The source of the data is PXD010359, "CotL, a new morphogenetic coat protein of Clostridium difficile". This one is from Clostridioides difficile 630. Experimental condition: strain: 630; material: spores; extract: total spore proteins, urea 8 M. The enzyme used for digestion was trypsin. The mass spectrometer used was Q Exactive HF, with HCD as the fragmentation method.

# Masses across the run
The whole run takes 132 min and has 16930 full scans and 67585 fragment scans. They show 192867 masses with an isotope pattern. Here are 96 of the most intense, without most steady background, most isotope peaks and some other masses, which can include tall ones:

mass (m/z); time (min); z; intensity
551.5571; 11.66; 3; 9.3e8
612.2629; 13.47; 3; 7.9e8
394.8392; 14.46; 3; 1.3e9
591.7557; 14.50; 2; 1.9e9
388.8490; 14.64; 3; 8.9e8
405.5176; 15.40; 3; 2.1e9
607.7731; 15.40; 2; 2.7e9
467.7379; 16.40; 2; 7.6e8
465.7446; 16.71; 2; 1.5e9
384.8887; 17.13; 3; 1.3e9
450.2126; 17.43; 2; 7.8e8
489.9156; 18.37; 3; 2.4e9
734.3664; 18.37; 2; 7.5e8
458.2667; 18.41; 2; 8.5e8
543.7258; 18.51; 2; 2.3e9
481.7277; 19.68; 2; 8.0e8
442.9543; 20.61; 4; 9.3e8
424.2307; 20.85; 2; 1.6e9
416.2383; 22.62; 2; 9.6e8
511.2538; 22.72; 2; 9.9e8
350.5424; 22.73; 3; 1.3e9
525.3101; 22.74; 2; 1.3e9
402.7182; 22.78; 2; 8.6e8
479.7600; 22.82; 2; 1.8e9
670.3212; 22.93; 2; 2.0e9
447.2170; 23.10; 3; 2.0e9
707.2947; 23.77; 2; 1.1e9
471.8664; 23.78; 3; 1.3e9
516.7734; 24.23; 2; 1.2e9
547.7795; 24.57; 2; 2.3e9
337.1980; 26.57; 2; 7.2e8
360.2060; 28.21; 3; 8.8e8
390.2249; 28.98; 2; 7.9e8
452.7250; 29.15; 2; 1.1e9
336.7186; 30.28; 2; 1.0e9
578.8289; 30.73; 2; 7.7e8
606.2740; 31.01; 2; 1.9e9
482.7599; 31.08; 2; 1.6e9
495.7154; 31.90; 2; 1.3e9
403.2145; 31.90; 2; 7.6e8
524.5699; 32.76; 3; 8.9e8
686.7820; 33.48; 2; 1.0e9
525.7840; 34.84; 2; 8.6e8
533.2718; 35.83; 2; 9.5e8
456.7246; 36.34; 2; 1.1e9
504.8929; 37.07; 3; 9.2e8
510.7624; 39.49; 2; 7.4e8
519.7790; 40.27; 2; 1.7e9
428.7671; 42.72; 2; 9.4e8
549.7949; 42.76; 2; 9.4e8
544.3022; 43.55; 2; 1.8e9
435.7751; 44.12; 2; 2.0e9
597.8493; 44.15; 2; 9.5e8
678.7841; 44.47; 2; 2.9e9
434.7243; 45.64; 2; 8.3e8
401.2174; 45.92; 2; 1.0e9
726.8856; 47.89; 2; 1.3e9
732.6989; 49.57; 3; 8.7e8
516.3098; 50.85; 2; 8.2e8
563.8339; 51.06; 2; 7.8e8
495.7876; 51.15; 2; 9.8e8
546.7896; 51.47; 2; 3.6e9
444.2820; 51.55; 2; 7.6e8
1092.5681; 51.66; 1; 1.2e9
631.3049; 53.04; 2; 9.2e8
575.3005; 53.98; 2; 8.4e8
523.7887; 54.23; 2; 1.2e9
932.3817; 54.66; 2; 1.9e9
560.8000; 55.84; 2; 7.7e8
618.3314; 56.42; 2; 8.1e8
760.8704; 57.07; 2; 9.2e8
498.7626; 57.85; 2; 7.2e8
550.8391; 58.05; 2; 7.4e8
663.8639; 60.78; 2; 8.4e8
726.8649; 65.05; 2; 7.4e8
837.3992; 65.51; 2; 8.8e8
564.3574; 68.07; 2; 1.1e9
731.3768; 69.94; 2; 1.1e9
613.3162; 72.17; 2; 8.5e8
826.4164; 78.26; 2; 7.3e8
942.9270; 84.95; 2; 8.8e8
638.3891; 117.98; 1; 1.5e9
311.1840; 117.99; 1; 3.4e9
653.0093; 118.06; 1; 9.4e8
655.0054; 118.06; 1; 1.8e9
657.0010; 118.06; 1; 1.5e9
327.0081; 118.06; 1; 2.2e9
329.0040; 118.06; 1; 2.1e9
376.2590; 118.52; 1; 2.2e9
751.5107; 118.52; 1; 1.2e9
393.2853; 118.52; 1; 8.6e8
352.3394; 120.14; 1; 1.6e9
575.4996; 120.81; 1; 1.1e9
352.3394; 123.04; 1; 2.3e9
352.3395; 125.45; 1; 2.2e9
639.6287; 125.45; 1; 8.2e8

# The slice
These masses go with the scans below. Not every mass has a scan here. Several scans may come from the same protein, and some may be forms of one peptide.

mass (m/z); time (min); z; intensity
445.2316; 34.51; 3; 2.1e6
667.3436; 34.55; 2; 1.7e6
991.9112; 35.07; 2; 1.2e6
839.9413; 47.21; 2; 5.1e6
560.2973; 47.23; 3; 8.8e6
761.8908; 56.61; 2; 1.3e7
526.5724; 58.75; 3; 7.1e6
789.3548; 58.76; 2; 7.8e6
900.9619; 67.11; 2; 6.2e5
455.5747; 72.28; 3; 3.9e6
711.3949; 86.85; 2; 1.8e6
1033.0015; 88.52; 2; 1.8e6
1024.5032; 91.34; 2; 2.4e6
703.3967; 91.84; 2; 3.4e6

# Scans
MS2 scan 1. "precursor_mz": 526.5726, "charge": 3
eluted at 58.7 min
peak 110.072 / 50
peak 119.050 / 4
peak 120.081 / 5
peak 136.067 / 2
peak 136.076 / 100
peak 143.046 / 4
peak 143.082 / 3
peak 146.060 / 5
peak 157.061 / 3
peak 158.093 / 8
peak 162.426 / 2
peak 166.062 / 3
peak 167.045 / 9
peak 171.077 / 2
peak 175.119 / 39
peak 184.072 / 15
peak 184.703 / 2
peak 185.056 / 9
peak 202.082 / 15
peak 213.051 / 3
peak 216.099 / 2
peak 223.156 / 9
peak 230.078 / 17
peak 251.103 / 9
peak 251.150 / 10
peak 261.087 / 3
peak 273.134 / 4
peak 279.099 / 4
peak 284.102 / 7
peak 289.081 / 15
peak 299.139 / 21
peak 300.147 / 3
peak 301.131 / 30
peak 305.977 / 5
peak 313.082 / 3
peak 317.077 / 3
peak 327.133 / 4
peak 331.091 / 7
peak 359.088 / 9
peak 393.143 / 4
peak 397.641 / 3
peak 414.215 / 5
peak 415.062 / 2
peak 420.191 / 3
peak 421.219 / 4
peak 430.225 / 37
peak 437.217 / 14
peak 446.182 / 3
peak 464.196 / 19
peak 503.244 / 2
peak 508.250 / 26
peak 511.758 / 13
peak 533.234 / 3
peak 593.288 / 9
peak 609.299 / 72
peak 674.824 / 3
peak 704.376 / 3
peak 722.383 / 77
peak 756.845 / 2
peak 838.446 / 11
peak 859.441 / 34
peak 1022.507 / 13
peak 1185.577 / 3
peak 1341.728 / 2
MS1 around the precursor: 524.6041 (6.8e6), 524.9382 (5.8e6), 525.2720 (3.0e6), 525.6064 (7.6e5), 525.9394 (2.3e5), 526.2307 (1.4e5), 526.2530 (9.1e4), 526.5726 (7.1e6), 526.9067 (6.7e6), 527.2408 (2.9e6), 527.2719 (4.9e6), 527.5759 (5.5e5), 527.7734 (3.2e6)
Putative peptide: NDYYYHLTAFDR [high, 99%]
Source protein: Thiamine biosynthesis protein ThiH (thiH, Q185U4)
Fragment matches: Imm-Y 136.076; y(6) 722.383; y(5) 609.299; Imm-H 110.072; y(1) 175.119; y(7)²⁺ 430.225; y(7) 859.441; int. YH 301.131; y(4) 508.250; int. YY-CO 299.139; int. YYH 464.196; b(2) 230.078; a(2) 202.082; y(3) 437.217; y(8) 1022.507; y(8)²⁺ 511.758; int. HL 251.150; y(9)²⁺ 593.288; int. HL-CO 223.156; int. DY-CO 251.103; y(1)-NH3 158.093; int. YHL 414.215; Imm-F 120.081; int. DY 279.099; int. YY 327.133; b(3) 393.143; y(7)-H2O²⁺ 421.219; int. YH-CO 273.134; y(3)-NH3 420.191; y(6)-H2O 704.376; y(10)²⁺ 674.824; y(9) 1185.577; b(2)-NH3 213.051; y(8)-NH3²⁺ 503.244

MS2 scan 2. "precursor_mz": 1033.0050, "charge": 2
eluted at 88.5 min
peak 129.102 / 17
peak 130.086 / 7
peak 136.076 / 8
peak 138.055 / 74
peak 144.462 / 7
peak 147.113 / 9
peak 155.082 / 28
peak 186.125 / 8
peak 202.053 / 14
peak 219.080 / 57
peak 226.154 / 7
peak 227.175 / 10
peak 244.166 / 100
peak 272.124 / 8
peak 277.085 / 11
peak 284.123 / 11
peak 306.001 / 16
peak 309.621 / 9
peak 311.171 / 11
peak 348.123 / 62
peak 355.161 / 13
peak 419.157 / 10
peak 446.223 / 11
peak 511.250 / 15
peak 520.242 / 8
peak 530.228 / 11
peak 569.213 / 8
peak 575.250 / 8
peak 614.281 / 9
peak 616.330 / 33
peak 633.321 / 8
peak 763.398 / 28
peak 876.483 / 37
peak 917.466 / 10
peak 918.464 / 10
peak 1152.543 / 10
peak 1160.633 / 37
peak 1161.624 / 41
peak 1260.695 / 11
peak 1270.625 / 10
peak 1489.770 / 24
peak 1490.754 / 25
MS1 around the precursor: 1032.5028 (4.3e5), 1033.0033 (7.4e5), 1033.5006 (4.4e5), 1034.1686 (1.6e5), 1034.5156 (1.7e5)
Putative peptide: AM[+15.9949]EAGVDDVGAGVLFGLSDPK with an M+1 precursor [high, 99%]
Source protein: Thiamine biosynthesis protein ThiH (thiH, Q185U4)
Fragment matches: y(2) 244.166; b(3) 348.123; b(2) 219.080; y(8) 876.483; y(12) 1160.633; y(6) 616.330; b(2)-CH4SO 155.082; y(7) 763.398; y(1)-H2O 129.102; b(6)-CH4SO 511.250; b(4)-CH4SO 355.161; y(4) 446.223; b(3)-CH4SO 284.123; int. M[+15.9949]E 277.085; b(4) 419.157; y(1) 147.113; b(6) 575.250; int. GVD 272.124; y(1)-NH3 130.086; y(2)-H2O 226.154

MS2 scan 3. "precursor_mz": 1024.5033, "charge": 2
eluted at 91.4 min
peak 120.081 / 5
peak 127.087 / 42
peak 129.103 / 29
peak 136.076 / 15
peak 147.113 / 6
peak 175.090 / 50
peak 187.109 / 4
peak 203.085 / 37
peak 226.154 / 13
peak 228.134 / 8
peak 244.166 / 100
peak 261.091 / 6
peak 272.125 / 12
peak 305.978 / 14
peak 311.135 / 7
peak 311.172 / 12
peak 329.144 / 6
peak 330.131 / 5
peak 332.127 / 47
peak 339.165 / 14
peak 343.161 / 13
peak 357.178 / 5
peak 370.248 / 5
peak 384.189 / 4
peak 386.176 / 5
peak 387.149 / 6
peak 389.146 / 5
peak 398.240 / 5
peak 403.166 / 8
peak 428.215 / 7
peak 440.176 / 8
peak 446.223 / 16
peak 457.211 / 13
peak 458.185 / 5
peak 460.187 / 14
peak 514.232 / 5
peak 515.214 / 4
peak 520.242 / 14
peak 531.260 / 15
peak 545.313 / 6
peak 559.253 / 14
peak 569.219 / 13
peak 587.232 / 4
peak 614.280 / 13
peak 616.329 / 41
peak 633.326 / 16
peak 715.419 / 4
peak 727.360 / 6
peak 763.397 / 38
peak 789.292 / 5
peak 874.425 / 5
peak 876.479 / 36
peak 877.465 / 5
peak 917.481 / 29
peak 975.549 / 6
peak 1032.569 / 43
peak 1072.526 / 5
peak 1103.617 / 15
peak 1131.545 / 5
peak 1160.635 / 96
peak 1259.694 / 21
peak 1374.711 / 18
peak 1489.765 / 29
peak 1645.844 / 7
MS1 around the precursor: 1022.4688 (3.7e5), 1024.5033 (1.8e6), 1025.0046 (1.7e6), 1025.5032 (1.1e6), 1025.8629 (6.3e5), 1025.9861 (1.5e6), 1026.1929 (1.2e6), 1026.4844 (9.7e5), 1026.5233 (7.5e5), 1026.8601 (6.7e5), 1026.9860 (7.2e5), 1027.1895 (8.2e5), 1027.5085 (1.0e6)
Putative peptide: AMEAGVDDVGAGVLFGLSDPK [high, 99%]
Source protein: Thiamine biosynthesis protein ThiH (thiH, Q185U4)
Fragment matches: y(2) 244.166; y(12) 1160.635; a(2) 175.090; b(3) 332.127; y(10) 1032.569; y(6) 616.329; y(7) 763.397; b(2) 203.085; y(8) 876.479; y(15) 1489.765; y(1)-H2O 129.103; y(13) 1259.694; y(14) 1374.711; y(4) 446.223; y(11) 1103.617; a(6) 531.260; b(5) 460.187; b(6) 559.253; int. AGVD 343.161; y(2)-H2O 226.154; int. GVD 272.125; int. AGV 228.134; b(4) 403.166; y(17) 1645.844; y(4)-H2O 428.215; int. GVDD 387.149; int. ME 261.091; y(1) 147.113; y(9) 975.549; int. EAGV 357.178; int. MEAG 389.146; Imm-F 120.081; int. VDD 330.131

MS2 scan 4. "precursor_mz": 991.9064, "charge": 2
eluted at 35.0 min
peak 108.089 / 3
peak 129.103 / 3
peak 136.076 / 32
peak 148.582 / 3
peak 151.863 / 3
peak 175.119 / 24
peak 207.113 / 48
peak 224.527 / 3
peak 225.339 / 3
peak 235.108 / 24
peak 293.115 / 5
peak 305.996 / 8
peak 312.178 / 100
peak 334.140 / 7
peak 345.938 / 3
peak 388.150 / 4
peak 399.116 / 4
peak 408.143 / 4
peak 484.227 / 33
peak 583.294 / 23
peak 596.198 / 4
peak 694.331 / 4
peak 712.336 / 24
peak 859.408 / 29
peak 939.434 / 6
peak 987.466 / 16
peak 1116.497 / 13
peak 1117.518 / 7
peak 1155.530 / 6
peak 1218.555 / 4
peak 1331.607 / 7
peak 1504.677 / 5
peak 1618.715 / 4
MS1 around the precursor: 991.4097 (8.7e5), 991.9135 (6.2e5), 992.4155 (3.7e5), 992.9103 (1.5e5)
Putative peptide: AYEDGDNTEQFEVGDHR with an M+1 precursor [fairly high, 85%]
Source protein: Thiamine biosynthesis protein ThiH (thiH, Q185U4)
Fragment matches: y(2) 312.178; a(2) 207.113; y(4) 484.227; Imm-Y 136.076; y(7) 859.408; y(1) 175.119; y(6) 712.336; b(2) 235.108; y(5) 583.294; y(8) 987.466; y(9) 1116.497; y(11) 1331.607; int. YE 293.115; y(6)-H2O 694.331; int. YED 408.143

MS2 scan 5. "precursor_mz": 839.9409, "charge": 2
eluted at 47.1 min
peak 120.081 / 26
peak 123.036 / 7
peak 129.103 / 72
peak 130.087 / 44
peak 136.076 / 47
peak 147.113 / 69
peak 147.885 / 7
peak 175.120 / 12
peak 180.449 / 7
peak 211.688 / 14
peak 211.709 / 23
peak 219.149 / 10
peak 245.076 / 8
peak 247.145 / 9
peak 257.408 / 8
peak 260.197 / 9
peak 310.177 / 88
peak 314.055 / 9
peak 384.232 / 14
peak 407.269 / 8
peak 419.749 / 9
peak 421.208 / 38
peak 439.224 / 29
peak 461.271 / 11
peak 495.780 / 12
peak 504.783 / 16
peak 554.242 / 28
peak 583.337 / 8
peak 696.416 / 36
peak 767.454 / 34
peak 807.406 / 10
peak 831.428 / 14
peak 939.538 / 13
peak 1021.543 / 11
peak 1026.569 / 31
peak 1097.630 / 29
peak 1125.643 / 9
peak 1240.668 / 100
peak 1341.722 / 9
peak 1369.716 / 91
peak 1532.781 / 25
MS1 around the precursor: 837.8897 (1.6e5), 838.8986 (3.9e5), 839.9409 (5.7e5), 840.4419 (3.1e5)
Putative peptide: RVNVNIAATSVDEYK [high, 99%]
Source protein: Thiamine biosynthesis protein ThiH (thiH, Q185U4)
Fragment matches: b(12) 1240.668; b(13) 1369.716; y(2) 310.177; y(1)-H2O 129.103; y(1) 147.113; Imm-Y 136.076; y(1)-NH3 130.087; y(7)²⁺ 421.208; b(6) 696.416; b(7) 767.454; b(10) 1026.569; y(3) 439.224; y(4) 554.242; b(14) 1532.781; b(10)-H2O²⁺ 504.783; b(7)²⁺ 384.232; prec-NH3²⁺ 831.428; b(9) 939.538; b(9)-H2O²⁺ 461.271; b(8)²⁺ 419.749; a(13) 1341.722; b(11) 1125.643; b(5) 583.337; int. DE 245.076

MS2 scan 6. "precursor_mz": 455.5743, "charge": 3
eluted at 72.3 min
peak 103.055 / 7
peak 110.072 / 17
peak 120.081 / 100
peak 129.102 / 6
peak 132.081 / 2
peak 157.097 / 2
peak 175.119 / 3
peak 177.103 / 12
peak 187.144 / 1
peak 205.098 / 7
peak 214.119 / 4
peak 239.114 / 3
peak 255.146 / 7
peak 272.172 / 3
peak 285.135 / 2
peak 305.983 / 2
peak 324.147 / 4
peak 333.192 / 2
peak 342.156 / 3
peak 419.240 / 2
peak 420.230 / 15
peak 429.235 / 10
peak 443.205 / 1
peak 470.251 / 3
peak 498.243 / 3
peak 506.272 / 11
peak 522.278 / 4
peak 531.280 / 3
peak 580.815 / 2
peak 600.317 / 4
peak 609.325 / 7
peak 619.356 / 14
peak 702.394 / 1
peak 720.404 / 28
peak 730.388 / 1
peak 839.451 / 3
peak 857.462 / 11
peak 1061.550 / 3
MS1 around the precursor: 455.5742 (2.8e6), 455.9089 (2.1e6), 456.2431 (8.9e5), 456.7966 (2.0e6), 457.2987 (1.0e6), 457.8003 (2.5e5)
Putative peptide: FGVGFHTISFPR [high, 99%]
Source protein: Thiamine biosynthesis protein ThiH (thiH, Q185U4)
Fragment matches: Imm-F 120.081; y(6) 720.404; Imm-H 110.072; y(7)-H2O²⁺ 420.230; y(5) 619.356; a(2) 177.103; y(7) 857.462; y(4) 506.272; y(7)²⁺ 429.235; b(2) 205.098; y(2)-NH3 255.146; y(11)²⁺ 609.325; int. GV-CO 129.102; y(11)-H2O²⁺ 600.317; y(9)-H2O²⁺ 522.278; int. GVG 214.119; y(2) 272.172; y(1) 175.119; y(9) 1061.550; y(9)²⁺ 531.280; int. HT 239.114; int. GFH 342.156; y(7)-H2O 839.451; int. GV 157.097; int. FH 285.135; y(3) 419.240; y(10)²⁺ 580.815; y(6)-H2O 702.394; int. GFHT 443.205

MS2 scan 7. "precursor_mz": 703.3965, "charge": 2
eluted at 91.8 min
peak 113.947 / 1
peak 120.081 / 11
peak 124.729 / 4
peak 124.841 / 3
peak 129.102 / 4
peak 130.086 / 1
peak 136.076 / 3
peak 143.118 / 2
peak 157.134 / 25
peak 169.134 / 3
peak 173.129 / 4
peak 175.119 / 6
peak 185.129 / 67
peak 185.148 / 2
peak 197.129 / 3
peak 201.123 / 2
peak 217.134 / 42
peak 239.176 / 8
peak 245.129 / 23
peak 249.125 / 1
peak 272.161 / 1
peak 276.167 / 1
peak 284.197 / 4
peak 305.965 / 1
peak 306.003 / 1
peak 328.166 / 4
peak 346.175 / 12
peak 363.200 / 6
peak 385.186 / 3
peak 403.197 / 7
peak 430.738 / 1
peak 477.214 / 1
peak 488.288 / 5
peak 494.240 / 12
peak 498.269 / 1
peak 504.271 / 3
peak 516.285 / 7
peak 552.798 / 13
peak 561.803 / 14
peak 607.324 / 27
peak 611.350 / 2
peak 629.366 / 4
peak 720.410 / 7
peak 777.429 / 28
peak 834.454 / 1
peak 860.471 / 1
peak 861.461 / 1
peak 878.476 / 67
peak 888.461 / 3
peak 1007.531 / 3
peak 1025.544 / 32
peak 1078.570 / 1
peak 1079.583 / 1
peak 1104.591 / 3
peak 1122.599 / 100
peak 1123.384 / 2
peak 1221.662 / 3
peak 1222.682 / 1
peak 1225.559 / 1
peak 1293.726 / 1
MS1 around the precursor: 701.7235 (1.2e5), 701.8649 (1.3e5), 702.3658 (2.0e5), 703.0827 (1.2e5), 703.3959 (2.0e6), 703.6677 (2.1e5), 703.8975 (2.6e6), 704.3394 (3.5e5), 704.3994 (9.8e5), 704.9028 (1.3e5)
Putative peptide: LAVPFTGIIMSTR [high, 99%]
Source protein: Thiamine biosynthesis protein ThiH (thiH, Q185U4)
Fragment matches: y(10) 1122.599; y(8) 878.476; b(2) 185.129; int. PF-CO 217.134; y(9) 1025.544; y(7) 777.429; y(5) 607.324; a(2) 157.134; int. PF 245.129; y(10)²⁺ 561.803; y(10)-H2O²⁺ 552.798; y(4) 494.240; y(3)-NH3 346.175; Imm-F 120.081; y(6) 720.410; int. PFTG 403.197; int. PFTGI 516.285; y(3) 363.200; y(1) 175.119; b(6) 629.366; b(3) 284.197; int. VP 197.129; y(9)-H2O²⁺ 504.271; y(11) 1221.662; y(10)-H2O 1104.591; int. VP-CO 169.134; y(9)-H2O 1007.531; b(6)-H2O 611.350; y(8)-H2O 860.471; int. TGI 272.161; y(4)-NH3 477.214; y(8)-H2O²⁺ 430.738; int. FT 249.125; y(2) 276.167

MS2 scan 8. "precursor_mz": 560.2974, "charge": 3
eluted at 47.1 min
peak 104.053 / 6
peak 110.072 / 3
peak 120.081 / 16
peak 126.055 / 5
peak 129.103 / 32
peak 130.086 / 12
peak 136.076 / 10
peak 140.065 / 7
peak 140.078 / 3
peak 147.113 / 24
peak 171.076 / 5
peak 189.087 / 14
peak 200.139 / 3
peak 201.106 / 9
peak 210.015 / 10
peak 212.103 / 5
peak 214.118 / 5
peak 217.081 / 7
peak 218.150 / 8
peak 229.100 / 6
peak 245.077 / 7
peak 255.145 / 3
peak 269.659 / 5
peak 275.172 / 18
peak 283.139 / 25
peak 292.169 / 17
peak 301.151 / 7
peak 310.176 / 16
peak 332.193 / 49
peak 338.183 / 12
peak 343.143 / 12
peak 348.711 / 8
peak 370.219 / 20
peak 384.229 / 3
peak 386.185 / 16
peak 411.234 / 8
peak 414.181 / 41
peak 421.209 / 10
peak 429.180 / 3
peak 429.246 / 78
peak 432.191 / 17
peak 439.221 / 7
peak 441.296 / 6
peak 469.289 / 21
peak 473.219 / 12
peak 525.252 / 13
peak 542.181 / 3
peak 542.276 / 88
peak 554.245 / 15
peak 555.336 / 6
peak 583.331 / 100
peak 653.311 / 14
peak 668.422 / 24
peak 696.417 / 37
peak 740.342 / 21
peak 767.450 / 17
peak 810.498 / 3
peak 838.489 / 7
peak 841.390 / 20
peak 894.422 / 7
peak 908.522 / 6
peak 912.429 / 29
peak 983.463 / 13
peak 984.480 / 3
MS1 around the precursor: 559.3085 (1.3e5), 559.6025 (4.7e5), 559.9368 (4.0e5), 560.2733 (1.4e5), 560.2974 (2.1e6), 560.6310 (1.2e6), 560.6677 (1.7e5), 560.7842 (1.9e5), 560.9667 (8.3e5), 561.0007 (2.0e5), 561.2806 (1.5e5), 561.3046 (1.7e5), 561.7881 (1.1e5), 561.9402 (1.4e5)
Same neutral mass as scan 5, in a different charge state and at about the same time. Shared peaks include that scan's b(5), b(6), b(7), b(7)²⁺, y(1), y(2), y(3) and y(4).
Putative peptide: RVNVNIAATSVDEYK [high, 99%]
Source protein: Thiamine biosynthesis protein ThiH (thiH, Q185U4)
Fragment matches: b(5) 583.331; b(6) 696.417; y(1)-H2O 129.103; y(8) 912.429; a(6) 668.422; y(1) 147.113; b(4) 469.289; y(6) 740.342; y(7) 841.390; b(3) 370.219; b(7) 767.450; b(5)²⁺ 292.169; y(2) 310.176; b(2)-NH3²⁺ 120.081; y(4) 554.245; y(5) 653.311; int. TS 189.087; y(9) 983.463; y(1)-NH3 130.086; y(3)-H2O 421.209; Imm-Y 136.076; b(6)²⁺ 348.711; b(8)-NH3²⁺ 411.234; y(3) 439.221; int. DE 245.077; y(8)-H2O 894.422; b(8) 838.489; int. DE-CO 217.081; a(4) 441.296; a(5) 555.336; int. VN 214.118; int. TS-H2O 171.076; b(7)²⁺ 384.229; a(8) 810.498

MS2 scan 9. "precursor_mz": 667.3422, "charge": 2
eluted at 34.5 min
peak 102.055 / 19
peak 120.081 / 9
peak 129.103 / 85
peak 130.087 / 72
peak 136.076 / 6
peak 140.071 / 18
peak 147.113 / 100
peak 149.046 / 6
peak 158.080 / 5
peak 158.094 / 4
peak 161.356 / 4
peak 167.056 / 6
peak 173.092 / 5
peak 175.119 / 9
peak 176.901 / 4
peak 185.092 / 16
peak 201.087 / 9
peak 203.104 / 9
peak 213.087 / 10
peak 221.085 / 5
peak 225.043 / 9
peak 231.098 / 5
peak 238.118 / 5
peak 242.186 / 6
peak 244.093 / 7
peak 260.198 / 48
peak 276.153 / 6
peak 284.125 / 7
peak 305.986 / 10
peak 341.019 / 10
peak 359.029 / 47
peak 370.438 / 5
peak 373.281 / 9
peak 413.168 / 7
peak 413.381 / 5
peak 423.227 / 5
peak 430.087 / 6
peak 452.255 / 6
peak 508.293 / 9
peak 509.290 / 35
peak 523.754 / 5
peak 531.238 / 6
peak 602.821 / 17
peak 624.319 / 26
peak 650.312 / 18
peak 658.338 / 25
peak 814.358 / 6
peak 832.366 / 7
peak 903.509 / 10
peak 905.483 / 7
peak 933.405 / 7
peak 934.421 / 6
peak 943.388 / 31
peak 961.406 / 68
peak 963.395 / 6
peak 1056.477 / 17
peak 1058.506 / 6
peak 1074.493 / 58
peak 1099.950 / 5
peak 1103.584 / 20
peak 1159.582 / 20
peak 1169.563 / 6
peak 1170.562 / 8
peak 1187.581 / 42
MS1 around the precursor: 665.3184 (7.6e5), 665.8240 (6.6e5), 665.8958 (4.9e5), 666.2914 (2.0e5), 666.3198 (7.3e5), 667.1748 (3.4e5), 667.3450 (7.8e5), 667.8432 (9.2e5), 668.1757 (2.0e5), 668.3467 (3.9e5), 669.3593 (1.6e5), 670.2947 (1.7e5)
Putative peptide: ETAEMRNELLK [fairly high, 95%]
Source protein: Thiamine biosynthesis protein ThiH (thiH, Q185U4)
Fragment matches: y(1) 147.113; y(1)-H2O 129.103; y(1)-NH3 130.087; b(8) 961.406; b(9) 1074.493; y(2) 260.198; b(10) 1187.581; b(8)-H2O 943.388; prec-H2O²⁺ 658.338; a(10) 1159.582; y(9) 1103.584; a(1) 102.055; y(10)²⁺ 602.821; b(9)-H2O 1056.477; b(2)-H2O 213.087; y(7) 903.509; int. AE 201.087; y(3) 373.281; a(2) 203.104; b(10)-NH3 1170.562; b(3)-H2O 284.125; b(4)-H2O 413.168; b(7) 832.366; a(8) 933.405; int. NE 244.093; int. EMRN 531.238; b(10)-H2O 1169.563; y(7)²⁺ 452.255; b(7)-H2O 814.358; y(2)-H2O 242.186; b(2) 231.098; int. TA 173.092

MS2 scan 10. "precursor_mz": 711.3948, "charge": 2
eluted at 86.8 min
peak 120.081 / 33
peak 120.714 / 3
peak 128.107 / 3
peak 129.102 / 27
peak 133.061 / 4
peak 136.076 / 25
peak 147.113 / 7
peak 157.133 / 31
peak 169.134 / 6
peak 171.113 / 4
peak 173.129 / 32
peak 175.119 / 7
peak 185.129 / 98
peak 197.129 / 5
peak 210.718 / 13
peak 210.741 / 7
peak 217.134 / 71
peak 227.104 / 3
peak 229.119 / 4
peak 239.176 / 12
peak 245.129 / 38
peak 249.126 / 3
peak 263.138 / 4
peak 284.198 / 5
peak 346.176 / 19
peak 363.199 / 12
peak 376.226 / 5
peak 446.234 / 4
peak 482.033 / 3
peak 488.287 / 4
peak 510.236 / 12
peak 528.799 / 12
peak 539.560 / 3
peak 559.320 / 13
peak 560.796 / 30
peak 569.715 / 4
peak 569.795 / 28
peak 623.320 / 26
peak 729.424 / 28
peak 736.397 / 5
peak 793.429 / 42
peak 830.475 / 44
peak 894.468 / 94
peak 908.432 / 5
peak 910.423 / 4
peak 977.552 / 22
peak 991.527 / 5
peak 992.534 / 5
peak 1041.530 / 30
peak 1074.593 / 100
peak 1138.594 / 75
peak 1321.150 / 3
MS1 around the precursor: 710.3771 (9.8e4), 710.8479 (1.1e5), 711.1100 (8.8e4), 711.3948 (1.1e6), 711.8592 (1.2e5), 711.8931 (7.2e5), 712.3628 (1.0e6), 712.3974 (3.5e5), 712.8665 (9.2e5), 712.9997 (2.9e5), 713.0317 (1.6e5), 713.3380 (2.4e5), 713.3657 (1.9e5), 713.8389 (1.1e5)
Relative to scan 7, this peptide measures about 16.00 Da heavier. Recurring here: scan 7's b(2), b(3), y(1) and y(3). Moved by the same mass: scan 7's y(4) to 510.236, y(5) to 623.320, y(6) to 736.397, y(7) to 793.429, y(8) to 894.468.
Putative peptide: LAVPFTGIIM[+15.9949]STR [high, 99%]
Source protein: Thiamine biosynthesis protein ThiH (thiH, Q185U4)
Fragment matches: y(10)-CH4SO 1074.593; b(2) 185.129; y(8) 894.468; y(10) 1138.594; int. PF-CO 217.134; y(8)-CH4SO 830.475; y(7) 793.429; int. PF 245.129; Imm-F 120.081; a(2) 157.133; y(9) 1041.530; y(10)-H2O²⁺ 560.796; y(7)-CH4SO 729.424; y(10)²⁺ 569.795; y(5) 623.320; y(3)-NH3 346.176; y(5)-CH4SO 559.320; y(3) 363.199; y(4) 510.236; y(1) 175.119; int. VP-CO 169.134; int. VP 197.129; y(6) 736.397; b(3) 284.198; y(4)-CH4SO 446.234; int. AV 171.113

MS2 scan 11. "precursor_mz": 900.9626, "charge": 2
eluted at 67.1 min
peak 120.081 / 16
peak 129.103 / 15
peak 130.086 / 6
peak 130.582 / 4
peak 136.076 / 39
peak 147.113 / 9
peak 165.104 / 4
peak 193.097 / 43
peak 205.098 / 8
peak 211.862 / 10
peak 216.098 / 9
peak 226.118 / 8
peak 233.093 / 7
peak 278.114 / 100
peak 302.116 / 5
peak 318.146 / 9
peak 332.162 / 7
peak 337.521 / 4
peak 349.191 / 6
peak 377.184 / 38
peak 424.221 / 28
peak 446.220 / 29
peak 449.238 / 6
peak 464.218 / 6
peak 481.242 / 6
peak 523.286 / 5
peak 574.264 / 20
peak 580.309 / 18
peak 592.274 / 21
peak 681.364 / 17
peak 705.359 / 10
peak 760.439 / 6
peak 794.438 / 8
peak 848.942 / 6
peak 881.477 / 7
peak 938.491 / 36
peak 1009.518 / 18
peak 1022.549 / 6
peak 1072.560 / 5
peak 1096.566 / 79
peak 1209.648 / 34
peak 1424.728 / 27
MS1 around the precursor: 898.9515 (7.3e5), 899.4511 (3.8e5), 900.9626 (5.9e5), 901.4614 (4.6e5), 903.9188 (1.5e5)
Putative peptide: [+57.0215]-YGVSQISAGSLTGVGGYK [medium, 75%]
Source protein: Thiamine biosynthesis protein ThiH (thiH, Q185U4), if the peptide is right
Fragment matches: b(2) 278.114; y(12) 1096.566; a(1) 193.097; Imm-Y 136.076; b(3) 377.184; y(10) 938.491; y(13) 1209.648; y(4) 424.221; y(15) 1424.728; b(5) 592.274; b(5)-H2O 574.264; y(11) 1009.518; y(6) 580.309; y(7) 681.364; y(1)-H2O 129.103; b(6) 705.359; int. SQ 216.098; y(1) 147.113; y(8) 794.438; y(9) 881.477; b(4) 464.218; y(1)-NH3 130.086; a(3) 349.191; y(5) 523.286

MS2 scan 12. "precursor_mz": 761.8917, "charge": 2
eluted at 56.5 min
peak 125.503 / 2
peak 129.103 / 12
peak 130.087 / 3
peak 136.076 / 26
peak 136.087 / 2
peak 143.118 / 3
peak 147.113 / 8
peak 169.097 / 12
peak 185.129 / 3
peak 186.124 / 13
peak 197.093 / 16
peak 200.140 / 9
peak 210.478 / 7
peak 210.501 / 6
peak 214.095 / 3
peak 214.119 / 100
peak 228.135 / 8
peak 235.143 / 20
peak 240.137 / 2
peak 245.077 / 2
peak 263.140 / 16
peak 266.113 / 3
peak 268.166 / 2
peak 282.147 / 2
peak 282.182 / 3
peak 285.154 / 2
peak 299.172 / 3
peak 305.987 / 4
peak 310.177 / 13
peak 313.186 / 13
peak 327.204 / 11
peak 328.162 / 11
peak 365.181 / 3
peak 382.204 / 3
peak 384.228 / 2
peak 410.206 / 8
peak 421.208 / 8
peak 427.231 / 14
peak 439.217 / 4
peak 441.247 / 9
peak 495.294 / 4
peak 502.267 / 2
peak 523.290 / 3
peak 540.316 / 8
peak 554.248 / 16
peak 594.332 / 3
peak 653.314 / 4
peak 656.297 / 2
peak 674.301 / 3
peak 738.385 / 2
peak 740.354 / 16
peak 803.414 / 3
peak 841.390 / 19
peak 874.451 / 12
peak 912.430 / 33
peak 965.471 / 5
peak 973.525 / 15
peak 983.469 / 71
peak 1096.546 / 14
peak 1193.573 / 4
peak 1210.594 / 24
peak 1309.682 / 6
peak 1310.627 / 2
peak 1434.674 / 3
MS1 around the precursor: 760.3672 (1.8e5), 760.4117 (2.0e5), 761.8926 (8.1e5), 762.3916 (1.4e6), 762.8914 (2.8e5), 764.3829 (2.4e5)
Against scan 5, the neutral mass is about 156.10 Da lighter. Recurring here: that scan's y(1), y(2), y(3), y(4) and y(7)²⁺. Moved by the same mass: that scan's b(5) to 427.231 (b(4) here), b(6) to 540.316 (b(5) here).
Putative peptide: VNVNIAATSVDEYK [high, 99%]
Source protein: Thiamine biosynthesis protein ThiH (thiH, Q185U4)
Fragment matches: b(2) 214.119; y(9) 983.469; y(8) 912.430; Imm-Y 136.076; y(11) 1210.594; y(7) 841.390; y(4) 554.248; y(6) 740.354; b(2)-NH3 197.093; y(10) 1096.546; b(4) 427.231; a(2) 186.124; b(3) 313.186; y(2) 310.177; y(1)-H2O 129.103; int. NVN 328.162; int. VNI 327.204; int. NVNI 441.247; int. NI-CO 200.140; int. NI 228.135; b(4)-NH3 410.206; y(7)²⁺ 421.208; y(1) 147.113; b(5) 540.316; y(12) 1309.682; y(9)-H2O 965.471; y(5) 653.314; y(3) 439.217; y(11)-NH3 1193.573; b(5)-NH3 523.290; int. IA 185.129; int. NIA 299.172; y(1)-NH3 130.087; b(6)-NH3 594.332; int. DE 245.077

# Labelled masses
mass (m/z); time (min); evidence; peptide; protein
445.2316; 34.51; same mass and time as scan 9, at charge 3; ETAEMRNELLK; thiH
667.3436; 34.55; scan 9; ETAEMRNELLK; thiH
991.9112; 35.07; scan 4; AYEDGDNTEQFEVGDHR with an M+1 precursor; thiH
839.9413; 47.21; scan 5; RVNVNIAATSVDEYK; thiH
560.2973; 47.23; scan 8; RVNVNIAATSVDEYK; thiH
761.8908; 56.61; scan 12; VNVNIAATSVDEYK; thiH
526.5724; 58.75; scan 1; NDYYYHLTAFDR; thiH
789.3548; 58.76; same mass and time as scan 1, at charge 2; NDYYYHLTAFDR; thiH
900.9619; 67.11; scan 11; [+57.0215]-YGVSQISAGSLTGVGGYK (uncertain); thiH, if the peptide is right
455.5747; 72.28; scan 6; FGVGFHTISFPR; thiH
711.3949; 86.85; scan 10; LAVPFTGIIM[+15.9949]STR; thiH
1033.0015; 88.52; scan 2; AM[+15.9949]EAGVDDVGAGVLFGLSDPK with an M+1 precursor; thiH
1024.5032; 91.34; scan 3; AMEAGVDDVGAGVLFGLSDPK; thiH
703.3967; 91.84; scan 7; LAVPFTGIIMSTR; thiH

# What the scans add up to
- Scans 1, 2, 3, 4, 5, 6, 7, 8, 9, 10 and 12: 8 peptides of Thiamine biosynthesis protein ThiH (thiH, Q185U4). These scans cover residues 159-173, 205-237, 254-265, 295-318 and 337-353 of its 458 residues. Scan 11 may belong here too.